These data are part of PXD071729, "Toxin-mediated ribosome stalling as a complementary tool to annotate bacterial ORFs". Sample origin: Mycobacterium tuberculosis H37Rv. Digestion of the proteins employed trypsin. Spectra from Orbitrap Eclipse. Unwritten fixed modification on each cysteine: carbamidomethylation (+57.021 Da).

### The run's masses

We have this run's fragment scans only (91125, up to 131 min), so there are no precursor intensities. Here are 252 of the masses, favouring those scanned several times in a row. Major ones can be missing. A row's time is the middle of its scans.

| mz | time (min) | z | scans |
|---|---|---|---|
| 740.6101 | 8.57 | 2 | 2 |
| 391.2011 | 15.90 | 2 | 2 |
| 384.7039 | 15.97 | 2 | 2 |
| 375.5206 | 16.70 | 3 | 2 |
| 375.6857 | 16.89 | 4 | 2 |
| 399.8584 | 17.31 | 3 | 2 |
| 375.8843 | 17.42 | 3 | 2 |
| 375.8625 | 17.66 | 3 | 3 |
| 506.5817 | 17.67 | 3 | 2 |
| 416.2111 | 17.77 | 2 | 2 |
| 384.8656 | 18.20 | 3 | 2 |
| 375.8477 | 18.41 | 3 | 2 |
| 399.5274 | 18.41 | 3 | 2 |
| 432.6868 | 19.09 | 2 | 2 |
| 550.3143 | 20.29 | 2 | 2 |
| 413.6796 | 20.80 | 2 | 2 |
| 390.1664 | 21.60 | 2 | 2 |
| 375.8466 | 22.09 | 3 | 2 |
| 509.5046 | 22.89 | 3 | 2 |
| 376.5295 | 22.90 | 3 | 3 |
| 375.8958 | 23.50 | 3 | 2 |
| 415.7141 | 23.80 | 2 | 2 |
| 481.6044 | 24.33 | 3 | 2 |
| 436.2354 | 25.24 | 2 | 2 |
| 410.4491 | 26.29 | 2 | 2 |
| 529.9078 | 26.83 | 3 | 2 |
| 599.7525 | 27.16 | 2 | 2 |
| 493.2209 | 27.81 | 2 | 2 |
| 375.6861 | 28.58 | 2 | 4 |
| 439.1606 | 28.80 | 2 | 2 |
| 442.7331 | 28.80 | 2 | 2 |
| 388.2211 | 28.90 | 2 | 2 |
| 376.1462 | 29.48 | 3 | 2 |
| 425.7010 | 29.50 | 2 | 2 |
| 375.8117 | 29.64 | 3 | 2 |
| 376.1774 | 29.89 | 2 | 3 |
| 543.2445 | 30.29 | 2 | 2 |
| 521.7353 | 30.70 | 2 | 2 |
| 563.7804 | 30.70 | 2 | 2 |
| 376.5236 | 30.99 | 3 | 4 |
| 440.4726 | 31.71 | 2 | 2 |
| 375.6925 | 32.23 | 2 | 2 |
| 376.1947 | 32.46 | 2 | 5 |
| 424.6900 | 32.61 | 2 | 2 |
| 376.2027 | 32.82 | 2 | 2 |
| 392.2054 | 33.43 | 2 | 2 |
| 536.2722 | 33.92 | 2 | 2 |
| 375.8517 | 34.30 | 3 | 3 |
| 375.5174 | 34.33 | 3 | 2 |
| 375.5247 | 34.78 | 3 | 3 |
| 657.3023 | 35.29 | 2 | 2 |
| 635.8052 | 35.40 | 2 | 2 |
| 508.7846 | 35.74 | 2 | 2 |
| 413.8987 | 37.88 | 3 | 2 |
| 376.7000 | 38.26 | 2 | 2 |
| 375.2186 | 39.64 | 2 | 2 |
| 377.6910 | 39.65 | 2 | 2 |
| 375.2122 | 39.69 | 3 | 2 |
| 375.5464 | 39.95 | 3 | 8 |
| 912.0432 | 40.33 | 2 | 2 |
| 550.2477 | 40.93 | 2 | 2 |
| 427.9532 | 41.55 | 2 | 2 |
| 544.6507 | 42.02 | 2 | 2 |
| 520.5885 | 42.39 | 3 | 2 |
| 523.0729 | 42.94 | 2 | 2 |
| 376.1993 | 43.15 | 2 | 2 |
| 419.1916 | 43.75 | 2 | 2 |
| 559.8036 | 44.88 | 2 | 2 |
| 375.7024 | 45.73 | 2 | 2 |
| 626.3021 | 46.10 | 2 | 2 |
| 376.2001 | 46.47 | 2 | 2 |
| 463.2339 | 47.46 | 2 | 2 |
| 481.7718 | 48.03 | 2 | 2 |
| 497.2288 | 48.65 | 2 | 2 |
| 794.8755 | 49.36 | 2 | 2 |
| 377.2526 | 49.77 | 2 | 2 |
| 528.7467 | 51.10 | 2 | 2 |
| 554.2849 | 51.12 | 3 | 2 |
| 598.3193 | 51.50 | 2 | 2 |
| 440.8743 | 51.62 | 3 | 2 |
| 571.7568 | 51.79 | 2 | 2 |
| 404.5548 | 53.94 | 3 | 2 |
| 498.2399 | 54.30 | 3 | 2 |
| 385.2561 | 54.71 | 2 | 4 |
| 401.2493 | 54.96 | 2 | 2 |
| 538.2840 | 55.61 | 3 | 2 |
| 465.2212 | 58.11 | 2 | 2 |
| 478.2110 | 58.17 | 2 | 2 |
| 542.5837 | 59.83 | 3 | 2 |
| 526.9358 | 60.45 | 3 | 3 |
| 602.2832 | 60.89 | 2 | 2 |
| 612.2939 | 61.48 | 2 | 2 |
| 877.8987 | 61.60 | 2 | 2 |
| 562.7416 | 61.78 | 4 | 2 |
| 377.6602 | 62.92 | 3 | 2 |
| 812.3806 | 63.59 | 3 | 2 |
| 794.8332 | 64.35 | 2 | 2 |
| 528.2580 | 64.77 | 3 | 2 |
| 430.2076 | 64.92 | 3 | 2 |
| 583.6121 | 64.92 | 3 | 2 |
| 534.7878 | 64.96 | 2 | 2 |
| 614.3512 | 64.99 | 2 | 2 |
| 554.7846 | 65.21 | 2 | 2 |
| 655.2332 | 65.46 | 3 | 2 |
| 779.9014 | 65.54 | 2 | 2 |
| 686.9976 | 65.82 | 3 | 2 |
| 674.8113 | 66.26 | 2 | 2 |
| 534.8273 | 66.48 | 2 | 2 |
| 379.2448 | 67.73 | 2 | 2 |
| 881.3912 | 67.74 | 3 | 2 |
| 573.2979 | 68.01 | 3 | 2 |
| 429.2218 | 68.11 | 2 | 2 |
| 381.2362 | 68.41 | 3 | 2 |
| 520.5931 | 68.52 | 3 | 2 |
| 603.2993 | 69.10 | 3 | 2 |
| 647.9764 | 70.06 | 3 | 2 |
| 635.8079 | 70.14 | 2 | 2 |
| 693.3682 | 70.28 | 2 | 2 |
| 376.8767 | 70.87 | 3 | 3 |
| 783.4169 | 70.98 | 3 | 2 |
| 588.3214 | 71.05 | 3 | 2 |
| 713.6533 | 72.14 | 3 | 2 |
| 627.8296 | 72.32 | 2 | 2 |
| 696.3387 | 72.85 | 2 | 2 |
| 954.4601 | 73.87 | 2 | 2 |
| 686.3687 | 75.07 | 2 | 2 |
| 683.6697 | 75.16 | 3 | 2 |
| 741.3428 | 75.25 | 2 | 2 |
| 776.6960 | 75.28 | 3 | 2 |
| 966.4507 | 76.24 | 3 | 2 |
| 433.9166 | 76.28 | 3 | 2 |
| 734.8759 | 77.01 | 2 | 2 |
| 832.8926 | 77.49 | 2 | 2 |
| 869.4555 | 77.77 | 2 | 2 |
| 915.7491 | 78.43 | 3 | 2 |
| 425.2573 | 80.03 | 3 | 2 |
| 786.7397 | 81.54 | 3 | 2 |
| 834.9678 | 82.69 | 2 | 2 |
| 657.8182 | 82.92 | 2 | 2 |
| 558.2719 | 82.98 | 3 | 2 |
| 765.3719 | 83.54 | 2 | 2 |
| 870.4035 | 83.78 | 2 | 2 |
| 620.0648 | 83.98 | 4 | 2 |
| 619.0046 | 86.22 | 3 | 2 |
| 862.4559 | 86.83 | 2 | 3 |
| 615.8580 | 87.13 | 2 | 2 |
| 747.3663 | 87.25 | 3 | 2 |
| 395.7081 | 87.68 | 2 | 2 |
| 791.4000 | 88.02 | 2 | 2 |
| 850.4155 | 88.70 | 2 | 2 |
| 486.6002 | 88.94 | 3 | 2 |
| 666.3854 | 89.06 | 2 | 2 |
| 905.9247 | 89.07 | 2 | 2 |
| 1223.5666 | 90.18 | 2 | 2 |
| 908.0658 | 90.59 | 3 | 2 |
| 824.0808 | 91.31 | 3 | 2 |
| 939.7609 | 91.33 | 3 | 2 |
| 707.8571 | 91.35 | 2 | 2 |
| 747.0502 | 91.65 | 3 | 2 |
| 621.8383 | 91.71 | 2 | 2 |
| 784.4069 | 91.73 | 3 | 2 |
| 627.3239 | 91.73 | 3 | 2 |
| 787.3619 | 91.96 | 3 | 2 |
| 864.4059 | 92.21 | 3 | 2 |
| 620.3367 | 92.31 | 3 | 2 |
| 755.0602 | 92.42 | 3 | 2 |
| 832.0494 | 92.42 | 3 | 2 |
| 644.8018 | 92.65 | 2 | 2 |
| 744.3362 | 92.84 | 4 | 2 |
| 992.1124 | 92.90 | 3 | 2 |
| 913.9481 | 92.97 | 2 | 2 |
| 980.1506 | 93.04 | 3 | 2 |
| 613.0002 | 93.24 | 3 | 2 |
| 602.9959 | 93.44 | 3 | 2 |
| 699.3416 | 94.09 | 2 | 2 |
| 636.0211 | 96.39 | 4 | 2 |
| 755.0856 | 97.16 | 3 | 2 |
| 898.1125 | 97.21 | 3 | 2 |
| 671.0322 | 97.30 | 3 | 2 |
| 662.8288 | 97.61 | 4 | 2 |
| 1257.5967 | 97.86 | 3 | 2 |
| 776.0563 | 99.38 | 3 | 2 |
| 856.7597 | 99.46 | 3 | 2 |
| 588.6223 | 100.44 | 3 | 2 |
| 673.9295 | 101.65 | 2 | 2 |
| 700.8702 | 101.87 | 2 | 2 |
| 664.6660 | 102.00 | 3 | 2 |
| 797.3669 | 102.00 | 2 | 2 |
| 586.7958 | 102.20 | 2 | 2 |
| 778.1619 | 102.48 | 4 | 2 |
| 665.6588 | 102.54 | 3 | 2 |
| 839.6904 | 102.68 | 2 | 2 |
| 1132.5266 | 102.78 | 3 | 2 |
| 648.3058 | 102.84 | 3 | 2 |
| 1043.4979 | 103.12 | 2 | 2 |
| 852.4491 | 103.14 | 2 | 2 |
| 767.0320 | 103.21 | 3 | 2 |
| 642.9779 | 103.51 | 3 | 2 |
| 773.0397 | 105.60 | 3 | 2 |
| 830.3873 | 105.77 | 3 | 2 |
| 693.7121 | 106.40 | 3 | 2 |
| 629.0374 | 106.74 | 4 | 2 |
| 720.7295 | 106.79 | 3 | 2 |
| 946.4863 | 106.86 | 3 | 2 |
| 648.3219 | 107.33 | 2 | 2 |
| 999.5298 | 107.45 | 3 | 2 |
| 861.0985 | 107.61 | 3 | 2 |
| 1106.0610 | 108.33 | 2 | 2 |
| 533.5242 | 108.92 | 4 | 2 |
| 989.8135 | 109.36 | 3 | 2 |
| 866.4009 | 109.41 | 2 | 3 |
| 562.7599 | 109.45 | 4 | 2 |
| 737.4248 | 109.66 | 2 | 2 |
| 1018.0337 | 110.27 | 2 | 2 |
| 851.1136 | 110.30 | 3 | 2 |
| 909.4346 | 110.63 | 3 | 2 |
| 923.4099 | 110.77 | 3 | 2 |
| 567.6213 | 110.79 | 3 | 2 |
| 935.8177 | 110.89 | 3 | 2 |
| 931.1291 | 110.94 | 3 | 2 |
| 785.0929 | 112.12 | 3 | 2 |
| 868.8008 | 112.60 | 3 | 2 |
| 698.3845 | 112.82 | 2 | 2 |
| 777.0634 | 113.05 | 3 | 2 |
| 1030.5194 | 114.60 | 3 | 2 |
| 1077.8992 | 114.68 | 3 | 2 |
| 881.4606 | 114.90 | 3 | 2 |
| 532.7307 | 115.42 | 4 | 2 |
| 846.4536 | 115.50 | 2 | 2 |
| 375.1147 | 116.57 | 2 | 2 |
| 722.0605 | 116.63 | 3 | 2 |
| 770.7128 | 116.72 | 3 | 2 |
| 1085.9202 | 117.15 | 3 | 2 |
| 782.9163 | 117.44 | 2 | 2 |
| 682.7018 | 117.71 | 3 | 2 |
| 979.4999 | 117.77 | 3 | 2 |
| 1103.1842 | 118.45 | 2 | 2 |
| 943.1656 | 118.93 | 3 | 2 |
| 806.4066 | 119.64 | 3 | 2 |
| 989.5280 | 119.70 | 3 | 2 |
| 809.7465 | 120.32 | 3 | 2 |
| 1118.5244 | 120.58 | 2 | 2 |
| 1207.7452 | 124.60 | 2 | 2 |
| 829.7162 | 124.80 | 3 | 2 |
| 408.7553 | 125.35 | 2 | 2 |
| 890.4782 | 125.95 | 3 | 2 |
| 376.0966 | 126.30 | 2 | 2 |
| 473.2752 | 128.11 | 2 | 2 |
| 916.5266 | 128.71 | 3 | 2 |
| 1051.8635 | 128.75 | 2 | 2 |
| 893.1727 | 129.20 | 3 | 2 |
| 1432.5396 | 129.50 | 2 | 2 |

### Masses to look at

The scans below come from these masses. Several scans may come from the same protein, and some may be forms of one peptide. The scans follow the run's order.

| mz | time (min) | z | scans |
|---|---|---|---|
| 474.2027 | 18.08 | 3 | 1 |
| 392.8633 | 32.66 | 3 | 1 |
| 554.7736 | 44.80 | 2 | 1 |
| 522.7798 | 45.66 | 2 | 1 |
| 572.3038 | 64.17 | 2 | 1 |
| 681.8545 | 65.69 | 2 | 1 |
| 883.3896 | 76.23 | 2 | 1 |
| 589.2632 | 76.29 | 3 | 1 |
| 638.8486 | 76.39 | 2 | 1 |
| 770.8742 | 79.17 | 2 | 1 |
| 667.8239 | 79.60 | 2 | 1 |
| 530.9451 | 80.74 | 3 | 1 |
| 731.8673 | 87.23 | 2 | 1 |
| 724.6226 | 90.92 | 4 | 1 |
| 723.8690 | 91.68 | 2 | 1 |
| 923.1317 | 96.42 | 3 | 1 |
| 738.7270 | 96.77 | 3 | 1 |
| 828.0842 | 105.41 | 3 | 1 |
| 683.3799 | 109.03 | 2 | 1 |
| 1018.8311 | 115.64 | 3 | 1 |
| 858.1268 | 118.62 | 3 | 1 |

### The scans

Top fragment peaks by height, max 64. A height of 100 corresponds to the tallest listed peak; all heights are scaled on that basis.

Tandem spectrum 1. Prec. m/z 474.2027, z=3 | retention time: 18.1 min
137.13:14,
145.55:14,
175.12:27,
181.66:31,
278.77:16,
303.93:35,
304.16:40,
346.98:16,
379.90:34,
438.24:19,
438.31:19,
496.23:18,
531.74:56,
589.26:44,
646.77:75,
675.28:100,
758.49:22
Identified fragments: 675.28 is y12++ | 646.77 is y11++ | 531.74 is y9++ | 589.26 is y10++ | 304.16 is y2 | 175.12 is y1 | 496.23 is y8++
Rank 1: AGDDAERSDAEER
Certainty: 99%

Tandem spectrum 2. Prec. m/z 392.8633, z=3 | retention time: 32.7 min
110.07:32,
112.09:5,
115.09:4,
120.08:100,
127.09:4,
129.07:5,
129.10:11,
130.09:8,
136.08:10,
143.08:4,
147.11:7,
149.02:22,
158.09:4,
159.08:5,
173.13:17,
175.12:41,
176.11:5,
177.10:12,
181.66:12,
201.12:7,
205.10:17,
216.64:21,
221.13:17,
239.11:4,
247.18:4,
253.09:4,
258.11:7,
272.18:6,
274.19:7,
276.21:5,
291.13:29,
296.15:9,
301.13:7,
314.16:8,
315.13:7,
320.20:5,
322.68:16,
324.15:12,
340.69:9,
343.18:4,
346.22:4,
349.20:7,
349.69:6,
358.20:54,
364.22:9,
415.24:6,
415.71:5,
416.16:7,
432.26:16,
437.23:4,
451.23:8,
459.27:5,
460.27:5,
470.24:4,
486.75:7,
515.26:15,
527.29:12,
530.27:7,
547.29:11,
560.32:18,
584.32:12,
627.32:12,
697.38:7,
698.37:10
Identified fragments: 120.08 is imm F | 358.20 is y6++ | 175.12 is y1 | 216.64 is y3++ | 205.10 is b2 | 322.68 is y5++ | 515.26 is y10++ | 177.10 is a2 | 627.32 is y5-NH3 | 314.16 is y5-NH3++ | 451.23 is y8++ | 697.38 is y6-H2O | 258.11 is int AAD | 486.75 is y9++ | 530.27 is y4-NH3 | 315.13 is int GAAD | 415.24 is y3-NH3 | 129.07 is int GA | 415.71 is y7++ | 112.09 is imm R-NH3 | 143.08 is int AA | 158.09 is y1-NH3 | 115.09 is int AA-CO | 470.24 is int PDTR
Rank 1: FGAADAPDTRR
Certainty: 99%

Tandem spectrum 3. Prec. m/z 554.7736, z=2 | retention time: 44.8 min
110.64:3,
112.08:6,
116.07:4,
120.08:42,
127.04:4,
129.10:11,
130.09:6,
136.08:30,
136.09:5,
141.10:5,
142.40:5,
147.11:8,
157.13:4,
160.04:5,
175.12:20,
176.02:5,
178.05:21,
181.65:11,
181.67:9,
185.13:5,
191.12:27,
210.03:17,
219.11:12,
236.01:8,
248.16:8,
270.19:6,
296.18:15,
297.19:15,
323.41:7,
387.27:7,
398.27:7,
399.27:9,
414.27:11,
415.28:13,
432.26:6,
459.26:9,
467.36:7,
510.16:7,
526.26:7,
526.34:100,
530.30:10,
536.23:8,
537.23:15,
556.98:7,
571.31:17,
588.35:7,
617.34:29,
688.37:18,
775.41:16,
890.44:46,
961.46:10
Identified fragments: 890.44 is y9 | 120.08 is imm F | 617.34 is y6 | 191.12 is a2 | 175.12 is y1 | 688.37 is y7 | 775.41 is y8 | 219.11 is b2 | 961.46 is y10 | 530.30 is y5 | 459.26 is y4
Rank 1: FADSASALNGR
Certainty: 99%

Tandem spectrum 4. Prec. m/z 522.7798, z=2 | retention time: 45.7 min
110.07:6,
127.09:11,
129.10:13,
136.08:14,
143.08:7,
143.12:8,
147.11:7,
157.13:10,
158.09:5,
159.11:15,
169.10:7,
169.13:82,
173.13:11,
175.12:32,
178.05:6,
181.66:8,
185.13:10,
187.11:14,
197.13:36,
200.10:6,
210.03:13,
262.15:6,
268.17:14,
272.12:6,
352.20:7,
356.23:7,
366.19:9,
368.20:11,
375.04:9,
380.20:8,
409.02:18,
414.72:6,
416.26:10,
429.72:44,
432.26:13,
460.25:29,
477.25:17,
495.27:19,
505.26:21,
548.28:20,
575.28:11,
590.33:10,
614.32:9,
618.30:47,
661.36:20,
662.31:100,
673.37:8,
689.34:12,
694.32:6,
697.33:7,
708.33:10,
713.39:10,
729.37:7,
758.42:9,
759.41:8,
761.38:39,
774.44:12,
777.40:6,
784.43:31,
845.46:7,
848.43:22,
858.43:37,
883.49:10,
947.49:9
Identified fragments: 169.13 is a2 | 197.13 is b2 | 175.12 is y1 | 784.43 is y7-CH4SO | 848.43 is y7 | 268.17 is b3 | 713.39 is y6-CH4SO | 416.26 is y3 | 614.32 is y5-CH4SO | 947.49 is y8 | 777.40 is y6 | 158.09 is y1-NH3
Rank 1: PVAVM[+15.9949]DQLR
Certainty: 99%

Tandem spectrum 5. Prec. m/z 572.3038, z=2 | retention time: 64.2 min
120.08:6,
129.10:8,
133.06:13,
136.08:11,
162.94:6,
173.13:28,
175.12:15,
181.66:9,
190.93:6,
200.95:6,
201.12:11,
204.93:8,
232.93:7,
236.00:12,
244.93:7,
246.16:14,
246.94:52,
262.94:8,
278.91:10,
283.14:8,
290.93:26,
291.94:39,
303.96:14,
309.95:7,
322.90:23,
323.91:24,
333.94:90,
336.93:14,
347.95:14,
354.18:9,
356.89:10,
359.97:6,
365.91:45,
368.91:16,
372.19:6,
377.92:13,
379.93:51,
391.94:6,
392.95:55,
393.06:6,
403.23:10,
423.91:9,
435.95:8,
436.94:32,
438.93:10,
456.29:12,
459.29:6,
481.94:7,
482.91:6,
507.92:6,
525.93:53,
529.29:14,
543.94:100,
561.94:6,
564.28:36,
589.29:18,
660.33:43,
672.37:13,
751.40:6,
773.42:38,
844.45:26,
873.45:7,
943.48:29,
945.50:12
Identified fragments: 943.48 is y9 | 173.13 is a2 | 175.12 is y1 | 246.16 is y2 | 672.37 is y6 | 456.29 is y4 | 201.12 is b2
Rank 1: SLGDVTDLPAR
Certainty: 90%
Probably co-isolated: AGATALAADLDR (2+), giving 372.19 is b5 | 403.23 is y3 | 589.29 is y5 | 660.33 is y6 | 773.42 is y7 | 844.45 is y8 | 945.50 is y9

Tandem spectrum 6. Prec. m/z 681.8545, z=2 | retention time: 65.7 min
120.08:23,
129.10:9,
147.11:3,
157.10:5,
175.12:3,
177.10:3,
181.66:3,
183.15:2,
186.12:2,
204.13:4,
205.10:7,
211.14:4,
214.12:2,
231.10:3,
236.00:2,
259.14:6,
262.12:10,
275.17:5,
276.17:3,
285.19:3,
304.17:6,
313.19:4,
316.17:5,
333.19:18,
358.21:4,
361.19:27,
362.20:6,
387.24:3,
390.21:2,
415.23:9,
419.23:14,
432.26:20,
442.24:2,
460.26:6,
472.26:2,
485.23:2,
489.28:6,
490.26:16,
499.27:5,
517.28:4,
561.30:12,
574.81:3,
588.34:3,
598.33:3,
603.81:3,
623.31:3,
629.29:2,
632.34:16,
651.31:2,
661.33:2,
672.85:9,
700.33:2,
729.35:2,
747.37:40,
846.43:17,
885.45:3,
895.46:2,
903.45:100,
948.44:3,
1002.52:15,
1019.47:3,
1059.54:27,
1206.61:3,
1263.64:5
Identified fragments: 903.45 is y11 | 747.37 is y9 | 361.19 is b4 | 1059.54 is y13 | 120.08 is imm F | 432.26 is a5 | 333.19 is a4 | 846.43 is y10 | 490.26 is y6 | 632.34 is y8 | 1002.52 is y12 | 419.23 is y5 | 561.30 is y7 | 262.12 is int GFG | 672.85 is parent-H2O++ | 129.10 is a2 | 205.10 is int GF | 304.17 is b3 | 460.26 is b5 | 489.28 is a6 | 275.17 is y3 | 157.10 is b2 | 1263.64 is y15 | 499.27 is b6-H2O | 313.19 is int GVGV | 204.13 is y2 | 517.28 is b6 | 885.45 is y11-H2O | 177.10 is int GF-CO | 623.31 is y15-H2O++ | 147.11 is y1 | 1206.61 is y14 | 603.81 is y14++ | 276.17 is a3 | 598.33 is b7-H2O | 214.12 is int GVG | 186.12 is y2-H2O | 442.24 is b5-H2O | 729.35 is y9-H2O
Rank 1: VGFGVGVDAAAGSAGK
Certainty: 99%

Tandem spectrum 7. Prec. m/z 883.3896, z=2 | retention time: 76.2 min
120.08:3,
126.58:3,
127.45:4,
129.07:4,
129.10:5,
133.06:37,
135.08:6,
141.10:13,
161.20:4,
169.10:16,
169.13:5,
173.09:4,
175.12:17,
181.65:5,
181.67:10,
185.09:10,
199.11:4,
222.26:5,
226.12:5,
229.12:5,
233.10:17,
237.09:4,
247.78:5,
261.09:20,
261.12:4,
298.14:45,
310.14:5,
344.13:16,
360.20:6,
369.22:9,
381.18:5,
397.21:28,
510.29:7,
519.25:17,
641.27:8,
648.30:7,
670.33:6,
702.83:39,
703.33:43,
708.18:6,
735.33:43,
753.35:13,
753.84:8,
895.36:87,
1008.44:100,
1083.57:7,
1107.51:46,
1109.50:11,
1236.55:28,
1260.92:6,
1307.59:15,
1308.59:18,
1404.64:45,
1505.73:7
Identified fragments: 1008.44 is y8 | 895.36 is y7 | 1107.51 is y9 | 298.14 is int PAE | 1404.64 is y12 | 703.33 is y12++ isotope | 735.33 is y6 | 702.83 is y12++ | 1236.55 is y10 | 397.21 is int PAEV | 261.09 is b2 | 1308.59 is y11 isotope | 233.10 is a2 | 175.12 is y1 | 519.25 is y4 | 344.13 is b3-H2O | 169.10 is int PA | 1307.59 is y11 | 141.10 is int PA-CO | 753.35 is y13++ | 641.27 is b6-H2O | 510.29 is int PAEVL | 648.30 is y5 | 670.33 is int PAEVLC | 229.12 is int EV | 199.11 is int TP
Rank 1: EMTPAEVLCSESQER
Certainty: 99%

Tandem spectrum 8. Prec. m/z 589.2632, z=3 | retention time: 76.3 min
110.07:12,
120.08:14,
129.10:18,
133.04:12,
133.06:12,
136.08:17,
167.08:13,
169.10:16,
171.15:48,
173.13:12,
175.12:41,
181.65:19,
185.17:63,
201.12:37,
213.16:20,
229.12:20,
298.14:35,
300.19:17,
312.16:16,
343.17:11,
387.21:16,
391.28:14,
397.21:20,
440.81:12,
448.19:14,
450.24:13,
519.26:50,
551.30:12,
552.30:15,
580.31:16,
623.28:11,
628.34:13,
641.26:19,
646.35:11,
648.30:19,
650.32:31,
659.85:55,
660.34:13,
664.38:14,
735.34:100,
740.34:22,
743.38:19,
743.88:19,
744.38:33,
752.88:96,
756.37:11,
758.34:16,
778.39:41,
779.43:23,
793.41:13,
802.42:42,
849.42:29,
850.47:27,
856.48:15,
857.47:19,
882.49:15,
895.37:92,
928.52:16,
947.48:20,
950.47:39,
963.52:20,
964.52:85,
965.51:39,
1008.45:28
Same neutral mass as scan 7, at another charge and at about the same time. Shared peaks include that scan's y1, y4, y5, y6, y7 and y8.
Identified fragments: 735.34 is y6 | 895.37 is y7 | 519.26 is y4 | 175.12 is y1 | 298.14 is int PAE | 1008.45 is y8 | 740.34 is b7-H2O | 397.21 is int PAEV | 648.30 is y5 | 641.26 is b6-H2O | 758.34 is b7 | 448.19 is y7++
Rank 1: EMTPAEVLCSESQER
Certainty: 90%

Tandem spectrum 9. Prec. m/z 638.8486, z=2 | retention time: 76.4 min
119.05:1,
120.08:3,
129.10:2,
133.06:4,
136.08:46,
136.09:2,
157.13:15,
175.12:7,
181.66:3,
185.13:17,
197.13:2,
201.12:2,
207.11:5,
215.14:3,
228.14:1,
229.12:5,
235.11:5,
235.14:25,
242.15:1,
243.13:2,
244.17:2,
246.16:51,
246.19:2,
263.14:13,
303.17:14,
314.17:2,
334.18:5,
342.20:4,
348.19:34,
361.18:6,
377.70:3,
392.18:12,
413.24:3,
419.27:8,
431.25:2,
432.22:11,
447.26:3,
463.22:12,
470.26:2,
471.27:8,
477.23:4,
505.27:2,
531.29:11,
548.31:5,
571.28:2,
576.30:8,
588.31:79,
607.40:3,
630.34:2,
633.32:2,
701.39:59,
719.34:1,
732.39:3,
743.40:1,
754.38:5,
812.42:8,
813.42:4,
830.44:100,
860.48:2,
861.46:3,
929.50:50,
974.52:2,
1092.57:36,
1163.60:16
Identified fragments: 830.44 is y8 | 588.31 is y6 | 701.39 is y7 | 246.16 is y2 | 929.50 is y9 | 136.08 is imm Y | 1092.57 is y10 | 348.19 is b3 | 235.14 is int YV-CO | 185.13 is b2 | 1163.60 is y11 | 157.13 is a2 | 263.14 is int YV | 463.22 is int AYVE | 392.18 is int YVE | 531.29 is y5 | 432.22 is y4 | 419.27 is a4 | 576.30 is b5 | 812.42 is y8-H2O | 175.12 is y1 | 361.18 is y3 | 334.18 is int AYV | 229.12 is int VE | 235.11 is int AY | 207.11 is int AY-CO | 548.31 is a5 | 342.20 is int VEI | 813.42 is y8-NH3 | 447.26 is b4 | 215.14 is int EI-CO | 505.27 is int YVEI | 571.28 is y6-NH3 | 243.13 is int EI | 201.12 is int VE-CO | 228.14 is int GVA
Rank 1: IAYVEIGVADAR
Certainty: 99%

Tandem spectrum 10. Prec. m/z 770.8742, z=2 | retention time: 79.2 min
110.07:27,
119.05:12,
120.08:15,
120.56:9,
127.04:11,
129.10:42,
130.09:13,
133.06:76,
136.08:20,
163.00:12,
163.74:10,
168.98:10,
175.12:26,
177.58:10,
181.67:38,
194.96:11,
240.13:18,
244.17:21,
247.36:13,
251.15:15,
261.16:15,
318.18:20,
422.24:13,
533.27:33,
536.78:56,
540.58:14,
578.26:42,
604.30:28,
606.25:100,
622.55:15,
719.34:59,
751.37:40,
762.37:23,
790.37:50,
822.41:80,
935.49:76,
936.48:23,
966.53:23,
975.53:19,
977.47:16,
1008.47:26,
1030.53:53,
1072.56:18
Identified fragments: 606.25 is b5 | 822.41 is y9 | 935.49 is y10 | 719.34 is b6 | 536.78 is y11++ | 790.37 is b7 | 578.26 is a5 | 129.10 is y1-H2O | 751.37 is y8 | 533.27 is y6 | 604.30 is y7 | 110.07 is imm H | 1008.47 is b9 | 762.37 is parent-NH3++ | 318.18 is y3 | 1072.56 is y11 | 261.16 is y2 | 120.08 is imm F | 251.15 is int LH | 130.09 is y1-NH3
Rank 1: [-17.0265]-QEDLHLAFASGAGNK
Certainty: 99%

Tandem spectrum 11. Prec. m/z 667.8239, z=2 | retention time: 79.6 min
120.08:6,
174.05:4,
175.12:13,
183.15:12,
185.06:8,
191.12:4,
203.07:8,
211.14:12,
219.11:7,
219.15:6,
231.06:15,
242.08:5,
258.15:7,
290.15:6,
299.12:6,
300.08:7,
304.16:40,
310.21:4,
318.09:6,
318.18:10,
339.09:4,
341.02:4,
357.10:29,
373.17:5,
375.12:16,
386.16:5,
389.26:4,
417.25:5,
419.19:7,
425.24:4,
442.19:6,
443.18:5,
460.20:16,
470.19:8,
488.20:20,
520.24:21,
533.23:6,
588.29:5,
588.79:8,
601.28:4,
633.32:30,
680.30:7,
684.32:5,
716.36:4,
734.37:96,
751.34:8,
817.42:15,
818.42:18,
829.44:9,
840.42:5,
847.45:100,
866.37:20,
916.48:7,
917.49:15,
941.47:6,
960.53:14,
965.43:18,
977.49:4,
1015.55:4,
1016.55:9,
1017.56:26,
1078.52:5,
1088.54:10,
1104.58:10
Identified fragments: 847.45 is y7 | 734.37 is y6 | 304.16 is y2 | 633.32 is y5 | 357.10 is b4-H2O | 1017.56 is y9 | 520.24 is y4 | 488.20 is b5 | 375.12 is b4 | 460.20 is a5 | 231.06 is b2 | 960.53 is y8 | 175.12 is y1 | 1104.58 is y10 | 829.44 is y7-H2O | 470.19 is b5-H2O | 203.07 is a2 | 258.15 is int SGL | 300.08 is b3-H2O | 419.19 is y3 | 318.09 is b3 | 373.17 is int DSGL | 684.32 is b7-H2O | 601.28 is b6 | 716.36 is y6-H2O
Rank 1: DDSGLLTLTDER
Certainty: 99%

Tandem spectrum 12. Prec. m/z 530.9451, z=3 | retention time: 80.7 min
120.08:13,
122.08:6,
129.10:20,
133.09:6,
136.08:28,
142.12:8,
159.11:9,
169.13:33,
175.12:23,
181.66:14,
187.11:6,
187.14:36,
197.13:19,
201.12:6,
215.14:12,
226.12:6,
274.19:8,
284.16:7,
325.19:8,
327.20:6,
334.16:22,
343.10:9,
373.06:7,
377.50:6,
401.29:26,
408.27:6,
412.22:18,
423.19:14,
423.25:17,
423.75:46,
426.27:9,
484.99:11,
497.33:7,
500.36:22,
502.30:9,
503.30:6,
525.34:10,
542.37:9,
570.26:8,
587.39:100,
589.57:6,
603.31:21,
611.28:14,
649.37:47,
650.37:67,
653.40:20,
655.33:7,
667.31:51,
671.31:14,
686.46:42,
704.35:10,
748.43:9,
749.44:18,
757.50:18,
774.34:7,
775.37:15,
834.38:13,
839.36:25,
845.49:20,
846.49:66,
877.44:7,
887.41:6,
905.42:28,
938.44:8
Identified fragments: 667.31 is y5 | 839.36 is y7 | 334.16 is y5++ | 603.31 is y5-CH4SO | 129.10 is y1-H2O | 653.40 is b6 | 775.37 is y7-CH4SO | 423.19 is y3 | 120.08 is imm F | 525.34 is b5 | 426.27 is b4 | 570.26 is y4 | 408.27 is b4-H2O | 327.20 is b6++
Rank 1: KLPSVQVGDPFM[+15.9949]EK
Certainty: 99%
Probably co-isolated: ITPVFVEVR (2+), giving 175.12 is y1 | 215.14 is b2 | 274.19 is y2 | 502.30 is y4 | 649.37 is y5 | 748.43 is y6 | 845.49 is y7

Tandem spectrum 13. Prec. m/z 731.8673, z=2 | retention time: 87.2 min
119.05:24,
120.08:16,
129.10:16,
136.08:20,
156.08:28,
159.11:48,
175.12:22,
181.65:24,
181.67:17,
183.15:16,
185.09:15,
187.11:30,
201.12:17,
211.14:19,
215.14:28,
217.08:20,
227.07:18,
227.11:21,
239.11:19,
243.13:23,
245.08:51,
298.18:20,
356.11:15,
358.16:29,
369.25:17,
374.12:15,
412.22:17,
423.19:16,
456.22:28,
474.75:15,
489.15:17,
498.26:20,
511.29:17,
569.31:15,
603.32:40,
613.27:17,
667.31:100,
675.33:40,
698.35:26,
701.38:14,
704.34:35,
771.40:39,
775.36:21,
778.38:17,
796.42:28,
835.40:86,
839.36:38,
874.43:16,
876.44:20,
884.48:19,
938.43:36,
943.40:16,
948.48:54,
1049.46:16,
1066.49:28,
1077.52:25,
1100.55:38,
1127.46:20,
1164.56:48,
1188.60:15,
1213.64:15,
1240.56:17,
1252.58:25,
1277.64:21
Compared with scan 12, this peptide measures about 128.09 Da lighter. The peaks in common include that scan's y3, y5 and y7. Shifted by that mass: that scan's b4 to 298.18 (b3 here).
Identified fragments: 667.31 is y5 | 675.33 is y12++ | 603.32 is y5-CH4SO | 839.36 is y7 | 938.43 is y8 | 796.42 is b8 | 1066.49 is y9 | 1252.58 is y11 | 775.36 is y7-CH4SO | 876.44 is b9-NH3 | 298.18 is b3 | 211.14 is b2 | 511.29 is int PSVQV | 412.22 is int PSVQ | 874.43 is y8-CH4SO | 423.19 is y3 | 183.15 is a2 | 129.10 is y1-H2O | 1049.46 is y9-NH3 | 120.08 is imm F
Rank 1: LPSVQVGDPFM[+15.9949]EK
Certainty: 99%
Probably co-isolated: SVLSELGEM[+15.9949]EVVR (2+), giving 175.12 is y1 | 187.11 is b2 | 778.38 is y6 | 835.40 is y7 | 948.48 is y8 | 1077.52 is y9 | 1164.56 is y10 | 1277.64 is y11

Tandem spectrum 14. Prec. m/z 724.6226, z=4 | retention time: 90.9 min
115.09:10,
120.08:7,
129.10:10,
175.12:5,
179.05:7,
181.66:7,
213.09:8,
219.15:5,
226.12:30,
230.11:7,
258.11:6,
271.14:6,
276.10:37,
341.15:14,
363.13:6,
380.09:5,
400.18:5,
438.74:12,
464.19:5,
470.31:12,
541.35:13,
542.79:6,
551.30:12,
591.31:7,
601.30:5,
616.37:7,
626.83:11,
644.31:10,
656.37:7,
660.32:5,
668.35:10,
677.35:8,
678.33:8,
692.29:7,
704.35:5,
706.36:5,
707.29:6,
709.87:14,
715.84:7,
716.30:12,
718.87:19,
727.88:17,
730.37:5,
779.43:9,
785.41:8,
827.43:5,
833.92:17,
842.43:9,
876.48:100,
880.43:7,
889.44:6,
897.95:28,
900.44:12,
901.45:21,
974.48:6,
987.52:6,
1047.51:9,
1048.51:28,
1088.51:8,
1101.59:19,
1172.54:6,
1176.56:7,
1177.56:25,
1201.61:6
Identified fragments: 876.48 is y8 | 897.95 is b17++ | 1101.59 is y10 | 718.87 is b14-H2O++ | 727.88 is b14++ | 833.92 is b16++ | 341.15 is int PDQ | 438.74 is y8++ | 551.30 is y10++ | 626.83 is b12++ | 668.35 is b13-H2O++ | 129.10 is y1-H2O | 779.43 is y7 | 677.35 is b13++ | 616.37 is y6 | 591.31 is b11++ | 889.44 is y25+++ | 987.52 is y9-NH3 | 542.79 is y10-NH3++ | 706.36 is b20+++
Rank 1: KTSVLDTVEHAATTPDQPQPYGELGLK
Certainty: 90%

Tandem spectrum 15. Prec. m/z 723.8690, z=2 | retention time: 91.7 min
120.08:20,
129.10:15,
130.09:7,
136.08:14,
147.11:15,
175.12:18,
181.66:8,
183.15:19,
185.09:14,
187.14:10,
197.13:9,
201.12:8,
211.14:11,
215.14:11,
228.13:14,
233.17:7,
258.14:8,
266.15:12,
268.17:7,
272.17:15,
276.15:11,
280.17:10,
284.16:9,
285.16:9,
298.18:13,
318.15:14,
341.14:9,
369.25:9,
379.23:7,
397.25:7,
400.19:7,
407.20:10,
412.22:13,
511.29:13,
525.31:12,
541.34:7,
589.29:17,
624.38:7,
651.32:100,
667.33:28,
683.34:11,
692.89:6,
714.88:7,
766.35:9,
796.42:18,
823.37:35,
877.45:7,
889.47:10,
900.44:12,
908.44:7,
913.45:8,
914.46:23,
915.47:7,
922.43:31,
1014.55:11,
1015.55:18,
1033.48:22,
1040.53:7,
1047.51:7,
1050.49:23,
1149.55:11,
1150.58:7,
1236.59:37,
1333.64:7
Relative to scan 13, the neutral mass is about 16.00 Da lighter. Shared peaks include that scan's b2, b3 and b8. Moved by the same mass: that scan's y3 to 407.20, y5 to 651.32, y7 to 823.37, y8 to 922.43, y9 to 1050.49.
Identified fragments: 651.32 is y5 | 1236.59 is y11 | 823.37 is y7 | 922.43 is y8 | 667.33 is y12++ | 1050.49 is y9 | 1033.48 is y9-NH3 | 120.08 is imm F | 183.15 is a2 | 796.42 is b8 | 129.10 is y1-H2O | 147.11 is y1 | 185.09 is int PS | 228.13 is int VQ | 412.22 is int PSVQ | 511.29 is int PSVQV | 298.18 is b3 | 266.15 is int PSV-H2O | 525.31 is b5 | 1149.55 is y10 | 276.15 is y2 | 211.14 is b2 | 407.20 is y3 | 280.17 is b3-H2O | 766.35 is y6 | 285.16 is int QVG | 284.16 is int PSV | 369.25 is a4 | 258.14 is y2-H2O | 1333.64 is y12 | 624.38 is b6 | 379.23 is b4-H2O | 397.25 is b4 | 130.09 is y1-NH3 | 400.19 is int QVGD | 1040.53 is b10
Rank 1: LPSVQVGDPFMEK
Certainty: 99%

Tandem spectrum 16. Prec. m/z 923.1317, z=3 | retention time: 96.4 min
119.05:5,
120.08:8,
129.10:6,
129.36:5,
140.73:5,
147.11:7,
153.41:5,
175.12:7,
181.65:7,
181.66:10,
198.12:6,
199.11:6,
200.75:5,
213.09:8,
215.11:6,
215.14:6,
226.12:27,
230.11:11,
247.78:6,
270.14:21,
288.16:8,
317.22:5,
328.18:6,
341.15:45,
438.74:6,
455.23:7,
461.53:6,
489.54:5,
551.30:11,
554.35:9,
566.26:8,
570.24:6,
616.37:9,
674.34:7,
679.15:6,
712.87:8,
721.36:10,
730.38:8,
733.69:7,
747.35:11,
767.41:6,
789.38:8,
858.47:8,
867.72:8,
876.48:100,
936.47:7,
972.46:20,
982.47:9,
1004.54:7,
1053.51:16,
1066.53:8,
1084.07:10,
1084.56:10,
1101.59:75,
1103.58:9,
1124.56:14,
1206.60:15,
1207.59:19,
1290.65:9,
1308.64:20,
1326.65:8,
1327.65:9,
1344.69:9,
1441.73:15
Relative to scan 14, the neutral mass is about 128.09 Da lighter. Recurring here: that scan's y6, y8, y8++, y10 and y10++.
Identified fragments: 876.48 is y8 | 1101.59 is y10 | 341.15 is int PDQ | 226.12 is int QP | 270.14 is b3-H2O | 1308.64 is b13-H2O | 1207.59 is b12-H2O | 1441.73 is y13 | 1124.56 is b11 | 551.30 is y10++ | 1084.56 is y10-NH3 | 721.36 is y13++ | 616.37 is y6 | 1327.65 is y12-NH3 | 1344.69 is y12 | 982.47 is b9 | 213.09 is int PD | 288.16 is b3 | 1326.65 is b13 | 566.26 is int PDQPQ | 858.47 is y8-H2O | 1004.54 is y9 | 147.11 is y1 | 438.74 is y8++ | 199.11 is int TP | 198.12 is int QP-CO | 129.10 is y1-H2O | 317.22 is y3
Rank 1: TSVLDTVEHAATTPDQPQPYGELGLK
Certainty: 90%

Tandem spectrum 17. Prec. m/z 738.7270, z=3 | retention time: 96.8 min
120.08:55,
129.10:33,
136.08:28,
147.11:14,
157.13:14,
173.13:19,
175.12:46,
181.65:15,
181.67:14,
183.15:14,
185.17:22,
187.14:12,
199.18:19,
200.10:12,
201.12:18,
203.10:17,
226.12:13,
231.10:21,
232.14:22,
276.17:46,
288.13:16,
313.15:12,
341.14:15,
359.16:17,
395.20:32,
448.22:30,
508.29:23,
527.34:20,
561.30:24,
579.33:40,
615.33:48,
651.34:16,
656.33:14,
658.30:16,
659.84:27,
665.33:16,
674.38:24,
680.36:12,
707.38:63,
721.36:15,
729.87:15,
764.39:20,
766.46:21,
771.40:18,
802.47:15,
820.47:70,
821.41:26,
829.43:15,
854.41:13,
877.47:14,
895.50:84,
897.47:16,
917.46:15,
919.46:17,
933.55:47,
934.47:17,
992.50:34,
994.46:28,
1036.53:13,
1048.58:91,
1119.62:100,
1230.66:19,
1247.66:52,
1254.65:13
Identified fragments: 895.50 is b9 | 276.17 is y2 | 175.12 is y1 | 448.22 is y4 | 659.84 is y12++ | 821.41 is y7 | 674.38 is y6 | 561.30 is y5 | 508.29 is b5-NH3 | 766.46 is b8
Rank 1: RIPTGLGAEPGETLM[+15.9949]LLGDTR picked at isotope +1
Certainty: 90%

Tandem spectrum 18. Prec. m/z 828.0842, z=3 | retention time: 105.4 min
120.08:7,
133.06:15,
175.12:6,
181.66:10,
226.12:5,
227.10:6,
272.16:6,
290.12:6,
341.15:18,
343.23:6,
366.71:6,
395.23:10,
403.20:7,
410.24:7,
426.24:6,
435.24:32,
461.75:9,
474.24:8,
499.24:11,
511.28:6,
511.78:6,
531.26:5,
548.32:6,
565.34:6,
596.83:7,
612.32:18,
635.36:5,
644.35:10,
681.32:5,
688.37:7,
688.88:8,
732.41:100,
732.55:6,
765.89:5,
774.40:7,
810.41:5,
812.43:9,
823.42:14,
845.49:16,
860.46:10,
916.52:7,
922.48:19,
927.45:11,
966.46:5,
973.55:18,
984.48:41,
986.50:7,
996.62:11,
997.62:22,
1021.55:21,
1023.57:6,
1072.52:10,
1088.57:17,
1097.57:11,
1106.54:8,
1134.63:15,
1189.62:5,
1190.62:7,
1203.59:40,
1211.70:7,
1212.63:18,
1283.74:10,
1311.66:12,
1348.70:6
Identified fragments: 984.48 is y9 | 1311.66 is y12 | 1097.57 is y10 | 927.45 is y8 | 395.23 is y3 | 1072.52 is b12 | 644.35 is b7 | 812.43 is y7 | 474.24 is b5 | 403.20 is b4 | 410.24 is b5-CH4SO | 120.08 is imm F | 272.16 is int AVT | 565.34 is y5 | 290.12 is b3 | 531.26 is b6 | 966.46 is y9-H2O | 226.12 is b3-CH4SO
Rank 1: AAM[+15.9949]LAGIGENAGVVDIGDGW[+3.9949]AVTFK
Certainty: 85%
Other possibilities: none of these 15%

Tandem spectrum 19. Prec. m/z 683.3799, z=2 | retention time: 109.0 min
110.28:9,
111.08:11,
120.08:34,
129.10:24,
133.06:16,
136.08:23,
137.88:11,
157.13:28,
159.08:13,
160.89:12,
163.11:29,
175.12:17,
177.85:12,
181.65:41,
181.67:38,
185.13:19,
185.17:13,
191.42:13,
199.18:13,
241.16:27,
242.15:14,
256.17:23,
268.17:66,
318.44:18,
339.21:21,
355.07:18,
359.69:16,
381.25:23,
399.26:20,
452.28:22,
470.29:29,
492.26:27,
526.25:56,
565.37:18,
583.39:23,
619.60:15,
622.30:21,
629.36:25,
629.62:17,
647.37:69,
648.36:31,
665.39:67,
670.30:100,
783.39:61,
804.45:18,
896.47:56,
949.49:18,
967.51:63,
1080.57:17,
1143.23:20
Identified fragments: 670.30 is y6 | 268.17 is b3-H2O | 967.51 is y9 | 783.39 is y7 | 526.25 is y4 | 896.47 is y8 | 470.29 is b5 | 157.13 is int LA-CO | 381.25 is b4-H2O | 583.39 is b6 | 452.28 is b5-H2O | 399.26 is b4 | 185.13 is int LA | 565.37 is b6-H2O | 949.49 is y9-H2O | 1080.57 is y10
Rank 1: ATLLALLGSPHLC
Certainty: 95%

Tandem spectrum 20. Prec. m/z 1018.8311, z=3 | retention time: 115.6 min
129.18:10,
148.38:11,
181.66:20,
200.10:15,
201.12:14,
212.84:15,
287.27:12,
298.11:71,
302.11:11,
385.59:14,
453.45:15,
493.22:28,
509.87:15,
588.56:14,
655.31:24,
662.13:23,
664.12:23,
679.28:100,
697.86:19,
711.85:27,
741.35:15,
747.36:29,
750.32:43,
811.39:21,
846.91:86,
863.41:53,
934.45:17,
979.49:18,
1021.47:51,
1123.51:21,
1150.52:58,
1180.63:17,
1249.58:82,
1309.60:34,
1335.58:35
Identified fragments: 679.28 is y6 | 846.91 is b18++ | 1249.58 is y12 | 1150.52 is y11 | 863.41 is y8 | 1021.47 is y10 | 750.32 is y7 | 1309.60 is b14 | 747.36 is b16++ | 493.22 is y4 | 711.85 is b15++ | 655.31 is b14++ | 811.39 is b17++ | 979.49 is b10 | 934.45 is y9 | 200.10 is int AQ | 201.12 is int LS
Rank 1: DGLVSAAHDLSEGGLAQAIVESALAGETGCR
Certainty: 90%

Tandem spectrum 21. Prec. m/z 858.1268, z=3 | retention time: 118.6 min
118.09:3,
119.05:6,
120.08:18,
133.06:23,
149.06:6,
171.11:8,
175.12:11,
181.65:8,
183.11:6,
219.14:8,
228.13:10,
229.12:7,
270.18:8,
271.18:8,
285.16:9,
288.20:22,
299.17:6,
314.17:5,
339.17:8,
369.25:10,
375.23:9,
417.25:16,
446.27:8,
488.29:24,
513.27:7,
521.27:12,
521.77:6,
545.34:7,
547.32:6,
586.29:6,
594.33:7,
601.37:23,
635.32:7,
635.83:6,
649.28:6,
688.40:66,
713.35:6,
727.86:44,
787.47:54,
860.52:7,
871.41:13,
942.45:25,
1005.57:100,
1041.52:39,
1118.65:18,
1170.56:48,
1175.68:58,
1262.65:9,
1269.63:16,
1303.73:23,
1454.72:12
Identified fragments: 1005.57 is y9 | 688.40 is y6 | 1175.68 is y11 | 787.47 is y7 | 1170.56 is b12 | 1041.52 is b11 | 942.45 is b10 | 488.29 is y4 | 601.37 is y5 | 1303.73 is y12 | 288.20 is y2 | 1118.65 is y10 | 120.08 is imm F | 1269.63 is b13 | 417.25 is y3 | 871.41 is b9 | 1454.72 is b15 | 175.12 is y1 | 369.25 is b4 | 228.13 is int VQ | 285.16 is int VQG | 270.18 is b3 | 171.11 is b2 | 271.18 is y2-NH3 | 594.33 is b6-H2O | 229.12 is int VE | 299.17 is int QGL
Rank 1: IGVVDQGSDAVEVQGLFAVSLAELR
Certainty: 99%

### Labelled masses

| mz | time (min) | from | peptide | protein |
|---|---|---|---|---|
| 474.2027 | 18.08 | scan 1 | AGDDAERSDAEER | Conserved protein (O06145) |
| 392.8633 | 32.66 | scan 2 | FGAADAPDTRR | purL |
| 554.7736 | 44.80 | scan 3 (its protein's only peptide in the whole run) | FADSASALNGR | nei1 (rests on one peptide) |
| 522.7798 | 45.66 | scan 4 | PVAVM[+15.9949]DQLR | purL |
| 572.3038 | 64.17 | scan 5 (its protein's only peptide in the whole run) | SLGDVTDLPAR | Antitermination protein NusB (P95021) (rests on one peptide) |
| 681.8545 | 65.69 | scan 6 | VGFGVGVDAAAGSAGK | TB9.4 |
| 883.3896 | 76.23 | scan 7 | EMTPAEVLCSESQER | purL |
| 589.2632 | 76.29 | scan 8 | EMTPAEVLCSESQER | purL |
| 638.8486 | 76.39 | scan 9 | IAYVEIGVADAR | TB9.4 |
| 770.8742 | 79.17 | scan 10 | [-17.0265]-QEDLHLAFASGAGNK | purL |
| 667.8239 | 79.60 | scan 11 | DDSGLLTLTDER | TB9.4 |
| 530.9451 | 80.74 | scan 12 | KLPSVQVGDPFM[+15.9949]EK | purL |
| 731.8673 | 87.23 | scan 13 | LPSVQVGDPFM[+15.9949]EK | purL |
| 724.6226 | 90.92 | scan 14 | KTSVLDTVEHAATTPDQPQPYGELGLK | purL |
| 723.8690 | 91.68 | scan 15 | LPSVQVGDPFMEK | purL |
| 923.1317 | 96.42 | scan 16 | TSVLDTVEHAATTPDQPQPYGELGLK | purL |
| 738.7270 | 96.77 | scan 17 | RIPTGLGAEPGETLM[+15.9949]LLGDTR picked at isotope +1 | purL |
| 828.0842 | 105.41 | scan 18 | AAM[+15.9949]LAGIGENAGVVDIGDGW[+3.9949]AVTFK | purL |
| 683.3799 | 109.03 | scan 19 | ATLLALLGSPHLC | purL |
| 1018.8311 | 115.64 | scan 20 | DGLVSAAHDLSEGGLAQAIVESALAGETGCR | purL |
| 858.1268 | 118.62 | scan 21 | IGVVDQGSDAVEVQGLFAVSLAELR | purL |

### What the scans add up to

- Scans 2, 4, 7, 8, 10, 12, 13, 14, 15, 16, 17, 18, 19, 20 and 21: 13 peptides of Phosphoribosylformylglycinamidine synthase subunit PurL (purL, P9WHL7). These scans cover residues 10-36, 89-113, 147-166, 213-227, 259-272, 326-340, 432-444, 592-612, 653-683 and 730-754 of its 766 residues.
- Scans 6, 9 and 11: 3 peptides of Conserved protein TB9.4 (TB9.4, Q6MWZ8). These scans cover residues 35-46, 57-68 and 70-85 of its 90 residues.